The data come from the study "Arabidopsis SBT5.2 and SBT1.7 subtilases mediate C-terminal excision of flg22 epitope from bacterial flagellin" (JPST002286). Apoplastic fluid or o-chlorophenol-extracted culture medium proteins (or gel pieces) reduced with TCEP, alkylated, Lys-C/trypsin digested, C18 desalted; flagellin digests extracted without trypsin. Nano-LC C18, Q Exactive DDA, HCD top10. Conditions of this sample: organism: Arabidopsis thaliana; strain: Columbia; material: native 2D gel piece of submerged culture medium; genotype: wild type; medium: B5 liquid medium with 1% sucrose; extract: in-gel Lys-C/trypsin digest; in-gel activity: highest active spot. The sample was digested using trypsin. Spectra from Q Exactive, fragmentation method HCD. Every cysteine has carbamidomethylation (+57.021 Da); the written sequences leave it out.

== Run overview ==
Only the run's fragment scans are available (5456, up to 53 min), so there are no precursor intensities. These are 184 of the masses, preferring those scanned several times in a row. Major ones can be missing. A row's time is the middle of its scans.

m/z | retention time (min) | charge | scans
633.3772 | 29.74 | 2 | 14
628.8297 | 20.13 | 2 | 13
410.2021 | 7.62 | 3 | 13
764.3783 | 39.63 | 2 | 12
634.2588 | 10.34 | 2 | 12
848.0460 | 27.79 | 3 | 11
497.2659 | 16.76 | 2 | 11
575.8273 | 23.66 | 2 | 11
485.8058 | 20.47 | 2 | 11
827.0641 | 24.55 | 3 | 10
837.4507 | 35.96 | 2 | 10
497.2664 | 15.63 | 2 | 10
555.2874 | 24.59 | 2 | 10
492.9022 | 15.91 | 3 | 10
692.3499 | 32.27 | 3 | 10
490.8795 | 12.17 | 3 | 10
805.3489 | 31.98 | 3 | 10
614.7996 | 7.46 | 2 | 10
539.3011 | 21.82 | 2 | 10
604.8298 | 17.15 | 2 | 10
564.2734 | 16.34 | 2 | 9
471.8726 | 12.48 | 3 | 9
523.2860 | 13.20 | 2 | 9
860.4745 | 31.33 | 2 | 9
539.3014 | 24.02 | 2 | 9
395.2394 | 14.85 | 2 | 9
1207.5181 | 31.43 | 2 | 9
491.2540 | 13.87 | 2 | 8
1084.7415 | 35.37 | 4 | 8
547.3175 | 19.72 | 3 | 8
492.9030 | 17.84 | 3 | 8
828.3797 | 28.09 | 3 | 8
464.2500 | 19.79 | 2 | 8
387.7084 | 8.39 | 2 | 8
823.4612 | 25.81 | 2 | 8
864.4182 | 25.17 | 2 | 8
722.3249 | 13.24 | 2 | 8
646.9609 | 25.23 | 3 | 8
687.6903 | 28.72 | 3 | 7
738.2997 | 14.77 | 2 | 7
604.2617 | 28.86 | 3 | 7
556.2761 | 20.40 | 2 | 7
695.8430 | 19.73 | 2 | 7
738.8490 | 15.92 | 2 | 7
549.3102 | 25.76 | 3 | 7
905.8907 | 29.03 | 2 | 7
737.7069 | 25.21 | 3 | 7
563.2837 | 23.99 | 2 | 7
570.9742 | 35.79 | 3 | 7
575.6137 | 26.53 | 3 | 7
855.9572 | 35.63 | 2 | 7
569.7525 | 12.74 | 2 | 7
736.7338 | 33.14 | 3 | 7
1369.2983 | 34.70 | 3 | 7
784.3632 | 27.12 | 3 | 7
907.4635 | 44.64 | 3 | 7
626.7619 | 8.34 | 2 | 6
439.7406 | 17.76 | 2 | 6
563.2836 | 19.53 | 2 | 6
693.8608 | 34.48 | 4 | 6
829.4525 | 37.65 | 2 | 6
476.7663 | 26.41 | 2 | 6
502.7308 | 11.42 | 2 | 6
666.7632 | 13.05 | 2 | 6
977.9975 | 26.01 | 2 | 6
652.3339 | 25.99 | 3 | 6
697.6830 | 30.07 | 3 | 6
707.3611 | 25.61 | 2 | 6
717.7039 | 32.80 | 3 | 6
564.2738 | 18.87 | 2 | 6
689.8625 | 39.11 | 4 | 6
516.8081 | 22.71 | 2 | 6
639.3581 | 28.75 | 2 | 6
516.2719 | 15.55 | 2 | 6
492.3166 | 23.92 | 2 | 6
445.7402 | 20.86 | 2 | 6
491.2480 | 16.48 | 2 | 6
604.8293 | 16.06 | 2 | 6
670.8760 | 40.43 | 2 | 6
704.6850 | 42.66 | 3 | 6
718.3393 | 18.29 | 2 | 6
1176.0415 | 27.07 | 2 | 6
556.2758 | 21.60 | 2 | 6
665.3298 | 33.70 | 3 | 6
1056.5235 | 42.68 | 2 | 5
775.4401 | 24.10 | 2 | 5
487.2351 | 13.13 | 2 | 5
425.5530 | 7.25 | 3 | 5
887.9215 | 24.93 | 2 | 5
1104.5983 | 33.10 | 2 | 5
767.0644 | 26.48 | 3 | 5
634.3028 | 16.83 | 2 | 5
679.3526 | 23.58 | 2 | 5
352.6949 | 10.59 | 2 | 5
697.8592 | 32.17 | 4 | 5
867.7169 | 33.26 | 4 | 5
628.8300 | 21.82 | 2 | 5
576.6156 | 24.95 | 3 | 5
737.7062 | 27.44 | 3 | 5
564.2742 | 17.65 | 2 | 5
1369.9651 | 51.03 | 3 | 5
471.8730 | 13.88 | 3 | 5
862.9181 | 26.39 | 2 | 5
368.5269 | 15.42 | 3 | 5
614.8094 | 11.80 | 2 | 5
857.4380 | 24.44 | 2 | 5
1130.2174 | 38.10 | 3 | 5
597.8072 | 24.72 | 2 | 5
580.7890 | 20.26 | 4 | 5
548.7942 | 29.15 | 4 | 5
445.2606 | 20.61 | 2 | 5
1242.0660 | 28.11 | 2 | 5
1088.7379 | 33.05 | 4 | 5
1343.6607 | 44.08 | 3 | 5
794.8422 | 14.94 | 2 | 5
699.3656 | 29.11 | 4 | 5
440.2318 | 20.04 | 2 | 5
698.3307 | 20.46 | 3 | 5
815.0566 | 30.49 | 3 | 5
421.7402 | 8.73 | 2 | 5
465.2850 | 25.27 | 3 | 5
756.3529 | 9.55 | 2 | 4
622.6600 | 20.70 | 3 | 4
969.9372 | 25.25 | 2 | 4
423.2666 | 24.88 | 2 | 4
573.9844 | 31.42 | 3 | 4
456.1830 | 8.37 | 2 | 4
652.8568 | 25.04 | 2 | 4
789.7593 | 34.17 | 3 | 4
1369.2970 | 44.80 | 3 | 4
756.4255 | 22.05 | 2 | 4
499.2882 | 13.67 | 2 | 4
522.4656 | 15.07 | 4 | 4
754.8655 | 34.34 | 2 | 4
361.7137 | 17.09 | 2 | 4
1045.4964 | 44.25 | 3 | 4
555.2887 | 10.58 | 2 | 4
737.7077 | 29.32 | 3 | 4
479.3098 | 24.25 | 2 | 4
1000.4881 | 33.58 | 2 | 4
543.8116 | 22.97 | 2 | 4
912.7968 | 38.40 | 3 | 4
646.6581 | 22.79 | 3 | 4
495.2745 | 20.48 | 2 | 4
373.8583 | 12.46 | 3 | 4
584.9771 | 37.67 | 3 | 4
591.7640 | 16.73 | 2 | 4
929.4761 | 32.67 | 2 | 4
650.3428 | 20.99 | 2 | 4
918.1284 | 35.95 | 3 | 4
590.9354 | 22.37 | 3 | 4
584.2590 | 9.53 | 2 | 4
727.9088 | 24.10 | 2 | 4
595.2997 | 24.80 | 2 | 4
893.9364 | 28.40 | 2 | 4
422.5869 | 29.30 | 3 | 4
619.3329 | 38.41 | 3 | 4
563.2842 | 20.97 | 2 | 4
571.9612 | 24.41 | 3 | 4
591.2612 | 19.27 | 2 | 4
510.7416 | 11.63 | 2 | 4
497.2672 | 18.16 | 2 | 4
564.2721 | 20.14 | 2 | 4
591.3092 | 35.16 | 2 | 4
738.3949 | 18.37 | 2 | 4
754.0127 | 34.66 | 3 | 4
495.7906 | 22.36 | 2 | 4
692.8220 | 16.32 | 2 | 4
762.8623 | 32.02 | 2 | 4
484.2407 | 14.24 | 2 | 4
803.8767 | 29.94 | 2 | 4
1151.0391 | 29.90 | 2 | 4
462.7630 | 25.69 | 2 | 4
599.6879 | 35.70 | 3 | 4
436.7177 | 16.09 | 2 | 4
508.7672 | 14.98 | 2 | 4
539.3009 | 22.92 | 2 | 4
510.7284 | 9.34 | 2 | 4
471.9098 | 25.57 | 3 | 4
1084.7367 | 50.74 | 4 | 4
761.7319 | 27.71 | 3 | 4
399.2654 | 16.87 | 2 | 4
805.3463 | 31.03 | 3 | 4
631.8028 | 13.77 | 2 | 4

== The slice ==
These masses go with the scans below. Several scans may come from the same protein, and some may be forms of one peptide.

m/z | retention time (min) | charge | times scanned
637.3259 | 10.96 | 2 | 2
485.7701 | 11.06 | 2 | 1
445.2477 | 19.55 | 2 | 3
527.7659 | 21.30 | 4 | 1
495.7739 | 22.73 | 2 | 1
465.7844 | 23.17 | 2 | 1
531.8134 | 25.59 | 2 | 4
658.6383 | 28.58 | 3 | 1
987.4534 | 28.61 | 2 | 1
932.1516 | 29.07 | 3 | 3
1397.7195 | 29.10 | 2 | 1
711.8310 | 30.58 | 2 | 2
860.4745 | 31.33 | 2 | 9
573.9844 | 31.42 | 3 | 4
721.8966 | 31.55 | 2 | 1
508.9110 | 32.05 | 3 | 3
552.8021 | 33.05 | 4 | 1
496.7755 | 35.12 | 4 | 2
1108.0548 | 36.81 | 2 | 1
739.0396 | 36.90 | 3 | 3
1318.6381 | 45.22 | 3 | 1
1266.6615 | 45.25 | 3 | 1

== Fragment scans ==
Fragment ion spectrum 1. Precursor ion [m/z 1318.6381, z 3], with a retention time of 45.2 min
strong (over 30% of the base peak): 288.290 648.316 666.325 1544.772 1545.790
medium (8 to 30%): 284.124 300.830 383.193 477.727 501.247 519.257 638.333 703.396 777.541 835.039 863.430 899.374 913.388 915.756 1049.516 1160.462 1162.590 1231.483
Marked peaks: {"y6": 703.396, "y7": 863.430, "y8": 1049.516, "y9": 1162.590, "y13": 1544.772, "b6": 519.257, "b7": 666.325, "b6-18": 501.247, "b7-18": 648.316, "a7": 638.333, "int PDA": 284.124, "int VPDA": 383.193}
Potential peptides:
* GGFSGLFPDSSYDAYNFAILTSVPDAVLWCDVQLTK | 60%
Source protein: Glycerophosphodiester phosphodiesterase GDPDL3 (GDPDL3, Q9SZ11, Arabidopsis thaliana), if the peptide is right

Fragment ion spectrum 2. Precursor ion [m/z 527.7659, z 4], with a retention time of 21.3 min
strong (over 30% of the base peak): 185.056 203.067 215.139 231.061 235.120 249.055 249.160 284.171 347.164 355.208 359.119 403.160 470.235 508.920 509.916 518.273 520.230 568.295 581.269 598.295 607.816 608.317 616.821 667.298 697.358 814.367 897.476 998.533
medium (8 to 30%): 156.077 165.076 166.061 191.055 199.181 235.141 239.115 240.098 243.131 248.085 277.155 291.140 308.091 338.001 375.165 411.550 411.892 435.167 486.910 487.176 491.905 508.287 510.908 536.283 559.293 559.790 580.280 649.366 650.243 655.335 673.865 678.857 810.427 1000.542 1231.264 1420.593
Marked peaks: {"y2": 284.171, "y3": 355.208, "y4": 470.235, "y5": 598.295, "y6": 697.358, "y8": 897.476, "y9": 998.533, "y10^2": 568.295, "y11^2": 616.821, "y11^3": 411.550, "b2": 231.061, "b3": 359.119, "b4": 487.176, "b5": 650.243, "y5-18": 580.280, "y5-17": 581.269, "y5-17^2": 291.140, "y10-18^2": 559.293, "y11-18^2": 607.816, "a2": 203.067, "int PHTSL": 536.283, "y10-18^2 isotope": 559.790, "y11-18^2 isotope": 608.317}
Potential peptides:
* DDQQYLLPHTSLVQDAHK | 99%
Source protein: Glycerophosphodiester phosphodiesterase GDPDL3 (GDPDL3, Q9SZ11, Arabidopsis thaliana)

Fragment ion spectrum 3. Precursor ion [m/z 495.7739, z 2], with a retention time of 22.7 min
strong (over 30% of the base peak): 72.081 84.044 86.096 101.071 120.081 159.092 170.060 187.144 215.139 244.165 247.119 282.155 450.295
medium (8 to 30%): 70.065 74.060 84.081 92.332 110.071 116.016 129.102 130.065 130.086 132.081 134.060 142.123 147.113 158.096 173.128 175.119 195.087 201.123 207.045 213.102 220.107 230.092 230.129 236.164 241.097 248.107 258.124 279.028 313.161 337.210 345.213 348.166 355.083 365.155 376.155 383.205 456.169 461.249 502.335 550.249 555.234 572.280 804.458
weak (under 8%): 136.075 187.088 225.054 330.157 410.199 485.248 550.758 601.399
Marked peaks: {"y1": 147.113, "y2": 244.165, "y3": 345.213, "y7": 804.458, "b2": 258.124, "y1-18": 129.102, "y1-17": 130.086, "a2": 230.129, "imm P": 70.065, "imm T": 74.060, "imm Q-17": 84.044, "imm K-17": 84.081, "imm L/I": 86.096, "imm Q": 101.071, "imm F": 120.081, "imm W": 159.092}
Potential peptides:
* WAQIFTPK | 99%
Source protein: Cysteine-rich repeat secretory protein 4 (CRRSP4, Q9CAC7, Arabidopsis thaliana)

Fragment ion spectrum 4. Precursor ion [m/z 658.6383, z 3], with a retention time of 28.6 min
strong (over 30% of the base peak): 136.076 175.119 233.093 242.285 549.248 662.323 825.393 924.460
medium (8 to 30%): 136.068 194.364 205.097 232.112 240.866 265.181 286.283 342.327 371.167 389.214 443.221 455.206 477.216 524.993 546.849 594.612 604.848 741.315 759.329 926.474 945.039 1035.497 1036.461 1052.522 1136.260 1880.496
Marked peaks: {"y1": 175.119, "y3": 389.214, "y4": 549.248, "y5": 662.323, "y6": 825.393, "y7": 924.460, "y8": 1052.522, "b8": 759.329, "y8-17": 1035.497, "b8-18": 741.315, "imm Y": 136.076}
Potential peptides:
* DGSGNSQLYQVYLCVDR | 99%
Source protein: Ribonuclease 1 (RNS1, P42813, Arabidopsis thaliana)

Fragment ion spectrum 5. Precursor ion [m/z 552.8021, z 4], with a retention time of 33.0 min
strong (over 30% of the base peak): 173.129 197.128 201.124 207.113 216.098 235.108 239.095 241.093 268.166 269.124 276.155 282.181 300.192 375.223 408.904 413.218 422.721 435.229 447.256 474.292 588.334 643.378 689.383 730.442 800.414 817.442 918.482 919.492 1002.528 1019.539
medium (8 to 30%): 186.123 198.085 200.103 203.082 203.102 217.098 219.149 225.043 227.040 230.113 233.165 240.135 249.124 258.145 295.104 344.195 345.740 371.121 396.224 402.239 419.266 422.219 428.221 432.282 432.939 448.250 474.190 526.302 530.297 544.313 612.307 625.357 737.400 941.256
Marked peaks: {"y2": 276.155, "y3": 375.223, "y4": 474.292, "y5": 588.334, "y6": 689.383, "y7": 817.442, "y8": 918.482, "y9": 1019.539, "b2": 201.124, "b3": 300.192, "b4": 447.256, "b5": 544.313, "b6": 643.378, "y2-18": 258.145, "y7-17": 800.414, "b3-18": 282.181, "b5-18": 526.302, "a2": 173.129, "a4": 419.266, "int PVA": 268.166, "int VFP": 344.195, "int PVAQ": 396.224, "y8 isotope": 919.492}
Potential peptides:
* LSVFPVAQSFITTQTNVVEK | 99%
Source protein: Glycerophosphodiester phosphodiesterase GDPDL3 (GDPDL3, Q9SZ11, Arabidopsis thaliana)

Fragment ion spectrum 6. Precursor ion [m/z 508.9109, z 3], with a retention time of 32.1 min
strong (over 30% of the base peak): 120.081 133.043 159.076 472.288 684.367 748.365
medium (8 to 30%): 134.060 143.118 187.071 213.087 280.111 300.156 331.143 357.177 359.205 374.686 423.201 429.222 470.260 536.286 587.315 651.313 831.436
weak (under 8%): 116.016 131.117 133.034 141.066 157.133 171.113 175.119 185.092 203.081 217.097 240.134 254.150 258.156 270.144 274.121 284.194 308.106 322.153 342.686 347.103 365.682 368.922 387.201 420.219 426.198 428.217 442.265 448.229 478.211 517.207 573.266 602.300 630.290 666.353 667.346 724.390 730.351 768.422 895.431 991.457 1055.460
Marked peaks: {"y1": 175.119, "y2": 322.153, "y3": 423.201, "y4": 536.286, "y5": 651.313, "y6": 748.365, "y6^2": 374.686, "y7": 895.431, "y8": 1055.460, "b2": 187.071, "b3": 300.156, "b4": 357.177, "b5": 470.260, "b6": 630.290, "y2-64": 258.156, "y3-64": 359.205, "y4-64": 472.288, "y5-64": 587.315, "y6-64": 684.367, "y6-18": 730.351, "y6-64^2": 342.686, "y6-18^2": 365.682, "y7-64": 831.436, "a2": 159.076, "a5": 442.265, "a6": 602.300, "int LG-28": 143.118, "int LG": 171.113, "int PD-28": 185.092, "int PD": 213.087, "int IC": 274.121, "int CF-28": 280.111, "int LGI": 284.194, "int CF": 308.106, "int GIC": 331.143, "int GICF": 478.211, "imm F": 120.081, "imm C(cam)": 133.043}
Potential peptides:
* DALGICFPDLTM(+15.99)R | 99%
Source protein: Glycerophosphodiester phosphodiesterase GDPDL3 (GDPDL3, Q9SZ11, Arabidopsis thaliana)

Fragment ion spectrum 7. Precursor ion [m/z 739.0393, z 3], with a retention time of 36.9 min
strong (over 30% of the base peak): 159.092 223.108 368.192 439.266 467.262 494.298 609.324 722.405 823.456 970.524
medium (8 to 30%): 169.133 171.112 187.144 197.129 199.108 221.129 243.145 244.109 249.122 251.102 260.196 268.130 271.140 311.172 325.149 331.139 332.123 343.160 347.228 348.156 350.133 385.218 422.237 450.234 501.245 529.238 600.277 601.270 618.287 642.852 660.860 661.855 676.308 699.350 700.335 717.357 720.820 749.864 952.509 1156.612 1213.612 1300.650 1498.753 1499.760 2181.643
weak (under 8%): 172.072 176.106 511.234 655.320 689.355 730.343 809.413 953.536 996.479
Marked peaks: {"y2": 260.196, "y3": 347.228, "y4": 494.298, "y5": 609.324, "y6": 722.405, "y7": 823.456, "y8": 970.524, "y9": 1156.612, "y10": 1213.612, "y11": 1300.650, "y13": 1498.753, "b2": 251.102, "b3": 348.156, "b6": 618.287, "b7": 717.357, "y8-18": 952.509, "b6-18": 600.277, "b7-18": 699.350, "b7-17": 700.335, "a2": 223.108, "int PV-28": 169.133, "int PT-28": 171.112, "int NG": 172.072, "int PV": 197.129, "int PT": 199.108, "int FT-28": 221.129, "int GW": 244.109, "int FT": 249.122, "int VNG": 271.140, "int PVN": 311.172, "int SGW": 331.139, "int DFS-18": 332.123, "int PTSG": 343.160, "int DFS": 350.133, "int PVNG": 368.192, "int PVNGV": 467.262, "int PTSGW": 529.238, "int PTSGWF": 676.308, "imm W": 159.092, "y13 isotope": 1499.760}
Potential peptides:
* SYPVNGVPTSGWFTIDFSLK | 99%
Source protein: Glycerophosphodiester phosphodiesterase GDPDL3 (GDPDL3, Q9SZ11, Arabidopsis thaliana)

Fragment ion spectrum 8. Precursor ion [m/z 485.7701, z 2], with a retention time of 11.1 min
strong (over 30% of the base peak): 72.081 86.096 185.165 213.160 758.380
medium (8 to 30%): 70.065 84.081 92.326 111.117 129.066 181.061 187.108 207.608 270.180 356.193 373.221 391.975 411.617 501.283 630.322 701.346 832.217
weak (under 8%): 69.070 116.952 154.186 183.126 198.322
Marked peaks: {"y3": 373.221, "y5": 501.283, "y6": 630.322, "y8": 758.380, "b2": 213.160, "b3": 270.180, "y3-17": 356.193, "a2": 185.165, "int GA": 129.066, "imm P": 70.065, "imm V": 72.081, "imm L/I": 86.096}
Potential peptides:
* LVGAEGAPTR | 99%
Source protein: Cyclase-like protein 1 (CYCLASE1, Q93V74, Arabidopsis thaliana) (or a close relative)

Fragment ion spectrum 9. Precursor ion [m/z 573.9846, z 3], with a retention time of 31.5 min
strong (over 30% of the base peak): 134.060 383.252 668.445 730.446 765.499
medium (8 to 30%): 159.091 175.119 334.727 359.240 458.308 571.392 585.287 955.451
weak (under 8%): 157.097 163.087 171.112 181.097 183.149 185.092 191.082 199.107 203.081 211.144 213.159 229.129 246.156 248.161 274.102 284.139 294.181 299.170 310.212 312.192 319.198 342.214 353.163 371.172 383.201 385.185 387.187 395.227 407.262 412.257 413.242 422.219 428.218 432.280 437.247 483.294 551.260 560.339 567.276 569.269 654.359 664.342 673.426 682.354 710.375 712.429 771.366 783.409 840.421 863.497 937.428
Marked peaks: {"y1": 175.119, "y2": 246.156, "y3": 359.240, "y4": 458.308, "y5": 571.392, "y6": 668.445, "y6^2": 334.727, "y7": 765.499, "y7^2": 383.252, "b2": 185.092, "b3": 371.172, "b5": 569.269, "b6": 682.354, "b7": 783.409, "b8": 840.421, "b9": 955.451, "y2-17": 229.129, "y3-17": 342.214, "y8-17": 863.497, "b3-18": 353.163, "b5-18": 551.260, "b6-18": 664.342, "a2": 157.097, "a6": 654.359, "int PT-28": 171.112, "int PT-18": 181.097, "int PL-28": 183.149, "int PT": 199.107, "int PL": 211.144, "int LV": 213.159, "int TGD": 274.102, "int PW": 284.139, "int PTL-18": 294.181, "int PLV": 310.212, "int PTL": 312.192, "int WPT": 385.185, "int LTGD": 387.187, "int PPLV": 407.262, "int PTLT": 413.242, "int PTLTGD": 585.287, "imm W": 159.091}
Potential peptides:
* SPWPTLTGDPPLVIAR | 99%
Source protein: Glycerophosphodiester phosphodiesterase GDPDL3 (GDPDL3, Q9SZ11, Arabidopsis thaliana)

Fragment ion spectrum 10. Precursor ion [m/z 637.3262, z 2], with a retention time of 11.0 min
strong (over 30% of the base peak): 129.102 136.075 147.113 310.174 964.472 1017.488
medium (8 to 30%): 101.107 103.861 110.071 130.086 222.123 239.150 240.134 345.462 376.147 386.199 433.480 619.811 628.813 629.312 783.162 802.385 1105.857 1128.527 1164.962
Marked peaks: {"y1": 147.113, "y2": 310.174, "y8": 1017.488, "b8": 964.472, "y1-18": 129.102, "y1-17": 130.086, "y9-17": 1128.527, "b2-18": 239.150, "b2-17": 240.134, "a1": 101.107, "precursor-17^2": 628.813, "imm Y": 136.075, "precursor-17^2 isotope": 629.312}
Potential peptides:
* KQSQYETVYK | 90%
Source protein: Glycerophosphodiester phosphodiesterase GDPDL3 (GDPDL3, Q9SZ11, Arabidopsis thaliana)

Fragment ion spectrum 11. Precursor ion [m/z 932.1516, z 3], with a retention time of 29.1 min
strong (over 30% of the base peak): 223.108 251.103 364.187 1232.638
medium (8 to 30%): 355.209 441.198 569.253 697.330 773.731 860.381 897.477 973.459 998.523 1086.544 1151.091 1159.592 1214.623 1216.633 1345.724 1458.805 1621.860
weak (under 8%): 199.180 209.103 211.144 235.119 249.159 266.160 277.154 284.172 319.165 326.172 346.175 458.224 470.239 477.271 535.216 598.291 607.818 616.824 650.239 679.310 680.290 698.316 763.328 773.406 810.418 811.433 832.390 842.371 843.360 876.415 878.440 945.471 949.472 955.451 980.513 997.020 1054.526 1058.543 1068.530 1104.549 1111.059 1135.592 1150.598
Relative to scan 2, this peptide measures about 686.40 Da heavier. The peaks in common include scan 2's y2, y3, y4, y5, y8, y9 and y11^2.
Marked peaks: {"y2": 284.172, "y3": 355.209, "y4": 470.239, "y5": 598.291, "y8": 897.477, "y9": 998.523, "y10": 1135.592, "y11": 1232.638, "y11^2": 616.824, "y12": 1345.724, "y13": 1458.805, "y14": 1621.860, "y14^2": 811.433, "y17^2": 997.020, "y18^2": 1054.526, "y19^2": 1111.059, "y20^2": 1159.592, "b2": 251.103, "b3": 364.187, "b4": 477.271, "y2-18": 266.160, "y9-18": 980.513, "y11-18": 1214.623, "y11-18^2": 607.818, "y20-18^2": 1150.598, "y20-17^2": 1151.091, "b3-18": 346.175, "a2": 223.108, "int AH": 209.103, "int LP": 211.144, "int PH": 235.119, "int YI-28": 249.159, "int YI": 277.154, "int PLD": 326.172, "int PLDD": 441.198, "int DQQY": 535.216, "int PLDDQ": 569.253}
Potential peptides:
* SYILPLDDQQYLLPHTSLVQDAHK | 99%
Source protein: Glycerophosphodiester phosphodiesterase GDPDL3 (GDPDL3, Q9SZ11, Arabidopsis thaliana)

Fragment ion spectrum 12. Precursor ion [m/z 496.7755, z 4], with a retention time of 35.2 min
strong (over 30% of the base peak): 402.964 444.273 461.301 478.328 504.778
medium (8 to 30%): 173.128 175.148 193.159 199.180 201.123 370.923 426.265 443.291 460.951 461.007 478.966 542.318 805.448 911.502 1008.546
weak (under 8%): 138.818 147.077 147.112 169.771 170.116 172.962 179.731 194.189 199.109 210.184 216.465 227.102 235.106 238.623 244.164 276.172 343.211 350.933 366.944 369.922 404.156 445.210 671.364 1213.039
Marked peaks: {"y1": 147.112, "y7": 911.502, "y8": 1008.546, "y8^2": 504.778, "b2": 201.123, "b5": 542.318, "a2": 173.128}
Potential peptides:
* TVLIDFISSPEVNFFKK | 90%
Source protein: Glycerophosphodiester phosphodiesterase GDPDL3 (GDPDL3, Q9SZ11, Arabidopsis thaliana)

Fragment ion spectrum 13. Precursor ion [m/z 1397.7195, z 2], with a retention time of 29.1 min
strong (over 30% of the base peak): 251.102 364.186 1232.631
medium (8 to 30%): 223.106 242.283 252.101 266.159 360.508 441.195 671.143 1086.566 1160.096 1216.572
The same neutral mass as scan 11, at another charge and at about the same time. Recurring here: that scan's b2, b3 and y11.
Marked peaks: {"y11": 1232.631, "b2": 251.102, "b3": 364.186, "y2-18": 266.159, "a2": 223.106, "int PLDD": 441.195}
Potential peptides:
* SYILPLDDQQYLLPHTSLVQDAHK | 60%
Source protein: Glycerophosphodiester phosphodiesterase GDPDL3 (GDPDL3, Q9SZ11, Arabidopsis thaliana), if the peptide is right

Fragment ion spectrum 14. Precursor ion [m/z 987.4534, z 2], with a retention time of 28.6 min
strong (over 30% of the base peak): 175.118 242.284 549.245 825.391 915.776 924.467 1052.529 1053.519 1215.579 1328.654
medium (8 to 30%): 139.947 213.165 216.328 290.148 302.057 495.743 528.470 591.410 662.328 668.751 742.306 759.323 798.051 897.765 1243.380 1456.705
Same neutral mass as scan 4, in a different charge state and at about the same time. Recurring here: that scan's b8, y1, y4, y5, y6, y7 and y8.
Marked peaks: {"y1": 175.118, "y2": 290.148, "y4": 549.245, "y5": 662.328, "y6": 825.391, "y7": 924.467, "y8": 1052.529, "y9": 1215.579, "y10": 1328.654, "y11": 1456.705, "b8": 759.323, "b8-17": 742.306}
Potential peptides:
* DGSGNSQLYQVYLCVDR | 99%
Source protein: Ribonuclease 1 (RNS1, P42813, Arabidopsis thaliana)

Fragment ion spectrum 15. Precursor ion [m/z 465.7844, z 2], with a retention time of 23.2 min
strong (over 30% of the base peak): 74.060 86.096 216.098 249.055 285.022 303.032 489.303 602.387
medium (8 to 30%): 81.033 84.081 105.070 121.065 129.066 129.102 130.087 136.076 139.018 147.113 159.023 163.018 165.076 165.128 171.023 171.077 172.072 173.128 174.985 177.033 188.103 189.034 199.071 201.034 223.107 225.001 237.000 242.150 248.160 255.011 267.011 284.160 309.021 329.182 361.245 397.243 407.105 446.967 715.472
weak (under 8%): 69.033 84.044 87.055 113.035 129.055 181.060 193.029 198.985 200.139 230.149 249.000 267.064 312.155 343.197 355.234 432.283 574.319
Marked peaks: {"y1": 147.113, "y2": 248.160, "y3": 361.245, "y4": 432.283, "y5": 489.303, "y6": 602.387, "y7": 715.472, "b2": 216.098, "b3": 329.182, "y1-18": 129.102, "y1-17": 130.087, "y2-18": 230.149, "b2-17": 199.071, "b3-17": 312.155, "a1": 74.060, "a2": 188.103, "int LGA": 242.150, "int GALT": 343.197, "int LLGA": 355.234, "imm K-17": 84.081, "imm L/I": 86.096, "imm N": 87.055}
Potential peptides:
* TNLLGALTK | 99%
Source protein: Ribonuclease 1 (RNS1, P42813, Arabidopsis thaliana)

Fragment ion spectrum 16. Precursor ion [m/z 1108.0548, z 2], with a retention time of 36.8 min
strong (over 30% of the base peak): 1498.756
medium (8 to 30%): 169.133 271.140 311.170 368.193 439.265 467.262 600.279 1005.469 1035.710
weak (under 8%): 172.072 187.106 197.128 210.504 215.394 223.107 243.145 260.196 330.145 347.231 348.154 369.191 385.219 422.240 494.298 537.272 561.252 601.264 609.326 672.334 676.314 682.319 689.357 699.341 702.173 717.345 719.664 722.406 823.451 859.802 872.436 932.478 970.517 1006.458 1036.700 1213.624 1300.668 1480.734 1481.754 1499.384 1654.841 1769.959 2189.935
Same neutral mass as scan 7, at another charge and at about the same time. The peaks in common include that scan's y4, y5, y6, y7, y8, y10, y11 and y13.
Marked peaks: {"y2": 260.196, "y3": 347.231, "y4": 494.298, "y5": 609.326, "y6": 722.406, "y7": 823.451, "y8": 970.517, "y10": 1213.624, "y11": 1300.668, "y13": 1498.756, "y15": 1654.841, "b3": 348.154, "b7": 717.345, "y13-18": 1480.734, "b3-18": 330.145, "b6-18": 600.279, "b6-17": 601.264, "b7-18": 699.341, "a2": 223.107, "a7": 689.357, "int PV-28": 169.133, "int NG": 172.072, "int PV": 197.128, "int VNG": 271.140, "int PVN": 311.170, "int PVNG": 368.193, "int PVNGV": 467.262}
Potential peptides:
* SYPVNGVPTSGWFTIDFSLK | 99%
Source protein: Glycerophosphodiester phosphodiesterase GDPDL3 (GDPDL3, Q9SZ11, Arabidopsis thaliana)

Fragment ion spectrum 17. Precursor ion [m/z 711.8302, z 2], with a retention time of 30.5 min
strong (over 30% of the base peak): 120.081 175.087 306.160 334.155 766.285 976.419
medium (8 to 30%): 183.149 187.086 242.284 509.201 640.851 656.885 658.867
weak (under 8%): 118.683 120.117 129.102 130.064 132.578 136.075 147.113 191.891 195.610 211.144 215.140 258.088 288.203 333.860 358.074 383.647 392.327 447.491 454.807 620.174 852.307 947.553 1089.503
Marked peaks: {"y1": 147.113, "y4": 509.201, "y6": 766.285, "y6^2": 383.647, "y8": 976.419, "y9": 1089.503, "b2": 334.155, "y1-18": 129.102, "a2": 306.160, "int IP-28": 183.149, "int IP": 211.144, "int PC": 258.088, "imm F": 120.081}
Potential peptides:
* FWIPLPCSCDK | 99%
Source protein: LysM domain-containing GPI-anchored protein 2 (LYM2, O23006, Arabidopsis thaliana)

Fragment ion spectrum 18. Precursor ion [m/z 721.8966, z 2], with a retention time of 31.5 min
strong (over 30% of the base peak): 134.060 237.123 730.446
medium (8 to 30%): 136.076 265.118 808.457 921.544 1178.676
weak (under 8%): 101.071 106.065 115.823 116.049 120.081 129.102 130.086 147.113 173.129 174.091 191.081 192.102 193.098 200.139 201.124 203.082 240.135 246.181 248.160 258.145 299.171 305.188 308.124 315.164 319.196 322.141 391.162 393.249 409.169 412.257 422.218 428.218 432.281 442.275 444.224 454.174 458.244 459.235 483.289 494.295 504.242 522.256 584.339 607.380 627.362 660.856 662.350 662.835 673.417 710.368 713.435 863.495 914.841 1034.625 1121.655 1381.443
Marked peaks: {"y1": 147.113, "y2": 246.181, "y3": 393.249, "y4": 494.295, "y5": 607.380, "y7": 808.457, "y8": 921.544, "y9": 1034.625, "y10": 1121.655, "y11": 1178.676, "b2": 265.118, "b3": 322.141, "b4": 409.169, "b5": 522.256, "y1-18": 129.102, "y1-17": 130.086, "b4-18": 391.162, "b5-18": 504.242, "a2": 237.123, "int SI-28": 173.129, "int SI": 201.124, "int GSI-18": 240.135, "int GSI": 258.145, "int YGS": 308.124, "int LSN": 315.164, "imm F": 120.081, "imm Y": 136.076}
Potential peptides:
* TYGSILSNLTFVK | 99%
Source protein: Glycerophosphodiester phosphodiesterase GDPDL3 (GDPDL3, Q9SZ11, Arabidopsis thaliana) (or a close relative)

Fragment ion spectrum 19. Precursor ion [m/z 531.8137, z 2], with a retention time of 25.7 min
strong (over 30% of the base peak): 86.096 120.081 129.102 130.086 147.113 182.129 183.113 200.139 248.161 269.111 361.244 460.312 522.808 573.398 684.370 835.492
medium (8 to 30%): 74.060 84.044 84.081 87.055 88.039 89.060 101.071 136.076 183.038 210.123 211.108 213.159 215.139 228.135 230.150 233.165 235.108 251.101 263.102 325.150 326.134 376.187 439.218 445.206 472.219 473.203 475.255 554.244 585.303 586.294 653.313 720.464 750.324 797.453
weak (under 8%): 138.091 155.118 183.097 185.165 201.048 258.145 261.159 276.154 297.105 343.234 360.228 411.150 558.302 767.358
Marked peaks: {"y1": 147.113, "y2": 248.161, "y3": 361.244, "y4": 460.312, "y5": 573.398, "y6": 720.464, "y7": 835.492, "b2": 228.135, "y1-18": 129.102, "y1-17": 130.086, "y2-18": 230.150, "y3-18": 343.234, "b2-18": 210.123, "b2-17": 211.108, "b3-18": 325.150, "b3-17": 326.134, "b4-18": 472.219, "b4-17": 473.203, "b5-18": 585.303, "b6-18": 684.370, "b7-18": 797.453, "a1": 101.071, "a2": 200.139, "precursor-18^2": 522.808, "int LV-28": 185.165, "int LV": 213.159, "int IT": 215.139, "int FL-28": 233.165, "int DF-28": 235.108, "int FL": 261.159, "int DF": 263.102, "int FLV": 360.228, "int DFL": 376.187, "int VDFL": 475.255, "imm T": 74.060, "imm Q-17": 84.044, "imm K-17": 84.081, "imm L/I": 86.096, "imm D": 88.039, "imm F": 120.081}
Potential peptides:
* QVDFLVITK | 99%
Source protein: Glycerophosphodiester phosphodiesterase GDPDL3 (GDPDL3, Q9SZ11, Arabidopsis thaliana)

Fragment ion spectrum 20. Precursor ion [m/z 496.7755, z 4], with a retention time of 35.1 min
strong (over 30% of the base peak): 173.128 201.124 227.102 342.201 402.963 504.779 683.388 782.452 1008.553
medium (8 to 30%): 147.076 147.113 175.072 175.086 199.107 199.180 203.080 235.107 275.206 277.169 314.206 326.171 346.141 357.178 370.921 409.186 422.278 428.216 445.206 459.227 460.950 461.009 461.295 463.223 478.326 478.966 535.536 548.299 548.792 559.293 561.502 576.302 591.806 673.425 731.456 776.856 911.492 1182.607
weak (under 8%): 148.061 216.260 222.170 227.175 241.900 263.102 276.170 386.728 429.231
The same precursor as scan 12 and at about the same time. Recurring here: that scan's b2, y1, y7, y8 and y8^2.
Marked peaks: {"y1": 147.113, "y2": 275.206, "y3": 422.278, "y5": 683.388, "y5^2": 342.201, "y6": 782.452, "y7": 911.492, "y8": 1008.553, "y8^2": 504.779, "y9^2": 548.299, "y10": 1182.607, "y10^2": 591.806, "b2": 201.124, "b3": 314.206, "a2": 173.128, "int SS-28": 147.076, "int SS": 175.072, "int PE-28": 199.107, "int LI-28": 199.180, "int PE": 227.102, "int LI": 227.175, "int DF-28": 235.107, "int DF": 263.102, "int FK": 276.170, "int PEV": 326.171, "int NFF": 409.186}
Potential peptides:
* TVLIDFISSPEVNFFKK | 99%
Source protein: Glycerophosphodiester phosphodiesterase GDPDL3 (GDPDL3, Q9SZ11, Arabidopsis thaliana)

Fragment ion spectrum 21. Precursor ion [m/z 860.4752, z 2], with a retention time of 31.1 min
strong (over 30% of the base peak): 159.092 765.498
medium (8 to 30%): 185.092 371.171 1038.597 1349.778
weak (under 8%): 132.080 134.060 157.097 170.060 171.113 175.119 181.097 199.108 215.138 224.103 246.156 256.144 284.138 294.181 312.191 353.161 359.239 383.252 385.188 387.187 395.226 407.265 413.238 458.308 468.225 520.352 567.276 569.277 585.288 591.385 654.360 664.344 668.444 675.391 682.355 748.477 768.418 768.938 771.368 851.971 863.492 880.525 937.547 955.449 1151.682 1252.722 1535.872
The same neutral mass as scan 9, in a different charge state and at about the same time. Recurring here: scan 9's b6, b9, y1, y2, y3, y4, y6 and y7.
Marked peaks: {"y1": 175.119, "y2": 246.156, "y3": 359.239, "y4": 458.308, "y6": 668.444, "y7": 765.498, "y8": 880.525, "y9": 937.547, "y10": 1038.597, "y11": 1151.682, "y12": 1252.722, "y13": 1349.778, "y13^2": 675.391, "y14": 1535.872, "b2": 185.092, "b3": 371.171, "b4": 468.225, "b5": 569.277, "b6": 682.355, "b9": 955.449, "y7-17": 748.477, "y8-17": 863.492, "b3-18": 353.161, "b6-18": 664.344, "a2": 157.097, "a6": 654.360, "precursor-17^2": 851.971, "int PT-28": 171.113, "int PT-18": 181.097, "int PT": 199.108, "int TL": 215.138, "int PW-28": 256.144, "int PW": 284.138, "int PTL-18": 294.181, "int PTL": 312.191, "int WPT": 385.188, "int LTGD": 387.187, "int PPLV": 407.265, "int PTLT": 413.238, "int PPLVI": 520.352, "int PTLTGD": 585.288, "int PPLVIA": 591.385, "imm W": 159.092}
Potential peptides:
* SPWPTLTGDPPLVIAR | 99%
Source protein: Glycerophosphodiester phosphodiesterase GDPDL3 (GDPDL3, Q9SZ11, Arabidopsis thaliana)

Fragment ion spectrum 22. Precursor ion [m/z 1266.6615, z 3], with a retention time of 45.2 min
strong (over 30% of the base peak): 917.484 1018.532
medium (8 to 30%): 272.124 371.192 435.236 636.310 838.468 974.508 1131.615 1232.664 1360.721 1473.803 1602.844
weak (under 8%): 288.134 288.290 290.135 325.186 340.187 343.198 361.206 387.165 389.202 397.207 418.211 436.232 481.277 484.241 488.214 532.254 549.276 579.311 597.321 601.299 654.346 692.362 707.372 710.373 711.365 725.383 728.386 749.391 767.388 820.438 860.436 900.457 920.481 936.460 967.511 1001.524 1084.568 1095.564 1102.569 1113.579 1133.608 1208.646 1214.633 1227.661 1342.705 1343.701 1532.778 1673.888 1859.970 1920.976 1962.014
Marked peaks: {"y3": 435.236, "y4": 549.276, "y5": 636.310, "y6": 749.391, "y7": 820.438, "y8": 917.484, "y9": 1018.532, "y10": 1131.615, "y11": 1232.664, "y12": 1360.721, "y13": 1473.803, "y14": 1602.844, "y15": 1673.888, "y16": 1859.970, "b3": 290.135, "b4": 389.202, "b7": 728.386, "b12": 1113.579, "y3-17": 418.211, "y4-17": 532.254, "y8-17": 900.457, "y12-18": 1342.705, "y12-17": 1343.701, "b3-18": 272.124, "b4-18": 371.192, "b7-18": 710.373, "b8-18": 767.388, "b10-18": 967.511, "b12-18": 1095.564, "b13-18": 1208.646, "a4": 361.206, "int TW": 288.134, "int IQT-18": 325.186, "int PEL": 340.187, "int IQT": 343.198, "int WAE": 387.165, "int PELG": 397.207, "int PELGS": 484.241, "int TWAE": 488.214, "int PELGSL": 597.321}
Potential peptides:
* STTVPELGSLGAIYTFSLTWAEIQTLTPAISNPYR | 99%
Source protein: Glycerophosphodiester phosphodiesterase GDPDL3 (GDPDL3, Q9SZ11, Arabidopsis thaliana)

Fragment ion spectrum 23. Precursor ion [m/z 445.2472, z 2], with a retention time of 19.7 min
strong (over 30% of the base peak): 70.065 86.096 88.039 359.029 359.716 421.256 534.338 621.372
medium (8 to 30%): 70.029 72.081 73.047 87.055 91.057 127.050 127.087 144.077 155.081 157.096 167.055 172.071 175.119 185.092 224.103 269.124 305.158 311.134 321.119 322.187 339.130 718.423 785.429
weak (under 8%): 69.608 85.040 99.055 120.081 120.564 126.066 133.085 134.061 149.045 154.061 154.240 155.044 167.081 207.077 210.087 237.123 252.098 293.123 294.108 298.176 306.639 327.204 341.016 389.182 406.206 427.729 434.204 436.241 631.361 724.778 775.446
Marked peaks: {"y1": 175.119, "y2": 322.187, "y3": 421.256, "y4": 534.338, "y5": 621.372, "y6": 718.423, "y6^2": 359.716, "y7": 775.446, "b2": 172.071, "b3": 269.124, "y2-17": 305.158, "b2-18": 154.061, "b2-17": 155.044, "b3-17": 252.098, "b4-17": 339.130, "a1": 87.055, "a2": 144.077, "precursor-18^2": 436.241, "int GP-28": 127.087, "int GP": 155.081, "int PS-28": 157.096, "int PS-18": 167.081, "int PS": 185.092, "int PSL": 298.176, "imm P": 70.065, "imm V": 72.081, "imm L/I": 86.096, "imm F": 120.081}
Potential peptides:
* NGPSLVFR | 99%
Source protein: Glycerophosphodiester phosphodiesterase GDPDL3 (GDPDL3, Q9SZ11, Arabidopsis thaliana)

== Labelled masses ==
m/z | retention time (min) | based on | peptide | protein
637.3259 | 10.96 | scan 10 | KQSQYETVYK | GDPDL3
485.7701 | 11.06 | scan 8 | LVGAEGAPTR | CYCLASE1 (or a close relative)
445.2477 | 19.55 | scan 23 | NGPSLVFR | GDPDL3
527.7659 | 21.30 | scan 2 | DDQQYLLPHTSLVQDAHK | GDPDL3
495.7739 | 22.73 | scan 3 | WAQIFTPK | CRRSP4
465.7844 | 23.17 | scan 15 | TNLLGALTK | RNS1
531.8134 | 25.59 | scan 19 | QVDFLVITK | GDPDL3
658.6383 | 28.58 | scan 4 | DGSGNSQLYQVYLCVDR | RNS1
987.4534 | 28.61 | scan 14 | DGSGNSQLYQVYLCVDR | RNS1
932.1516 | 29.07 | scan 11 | SYILPLDDQQYLLPHTSLVQDAHK | GDPDL3
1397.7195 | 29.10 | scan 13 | SYILPLDDQQYLLPHTSLVQDAHK (uncertain) | GDPDL3, if the peptide is right
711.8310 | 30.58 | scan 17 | FWIPLPCSCDK | LYM2
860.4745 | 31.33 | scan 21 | SPWPTLTGDPPLVIAR | GDPDL3
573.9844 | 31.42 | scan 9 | SPWPTLTGDPPLVIAR | GDPDL3
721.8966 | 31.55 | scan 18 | TYGSILSNLTFVK | GDPDL3 (or a close relative)
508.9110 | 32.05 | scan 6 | DALGICFPDLTM(+15.99)R | GDPDL3
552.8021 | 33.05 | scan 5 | LSVFPVAQSFITTQTNVVEK | GDPDL3
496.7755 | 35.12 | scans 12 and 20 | TVLIDFISSPEVNFFKK | GDPDL3
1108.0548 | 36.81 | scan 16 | SYPVNGVPTSGWFTIDFSLK | GDPDL3
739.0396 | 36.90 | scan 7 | SYPVNGVPTSGWFTIDFSLK | GDPDL3
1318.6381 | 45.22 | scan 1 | GGFSGLFPDSSYDAYNFAILTSVPDAVLWCDVQLTK (uncertain) | GDPDL3, if the peptide is right
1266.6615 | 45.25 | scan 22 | STTVPELGSLGAIYTFSLTWAEIQTLTPAISNPYR | GDPDL3

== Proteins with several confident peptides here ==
- Scans 2, 5, 6, 7, 9, 10, 11, 12, 16, 18, 19, 20, 21, 22 and 23: 12 peptides of Glycerophosphodiester phosphodiesterase GDPDL3 (GDPDL3, Q9SZ11, Arabidopsis thaliana). These scans cover residues 34-49, 86-98, 113-132, 199-215, 223-230, 244-256, 267-290, 357-365, 426-460, 549-558 and 586-605 of its 759 residues. 1 of the peptides could also come from a close relative. Scans 1 and 13 may belong here too.
- Scans 4, 14 and 15: 2 peptides of Ribonuclease 1 (RNS1, P42813, Arabidopsis thaliana). These scans cover residues 147-155 and 189-205 of its 230 residues.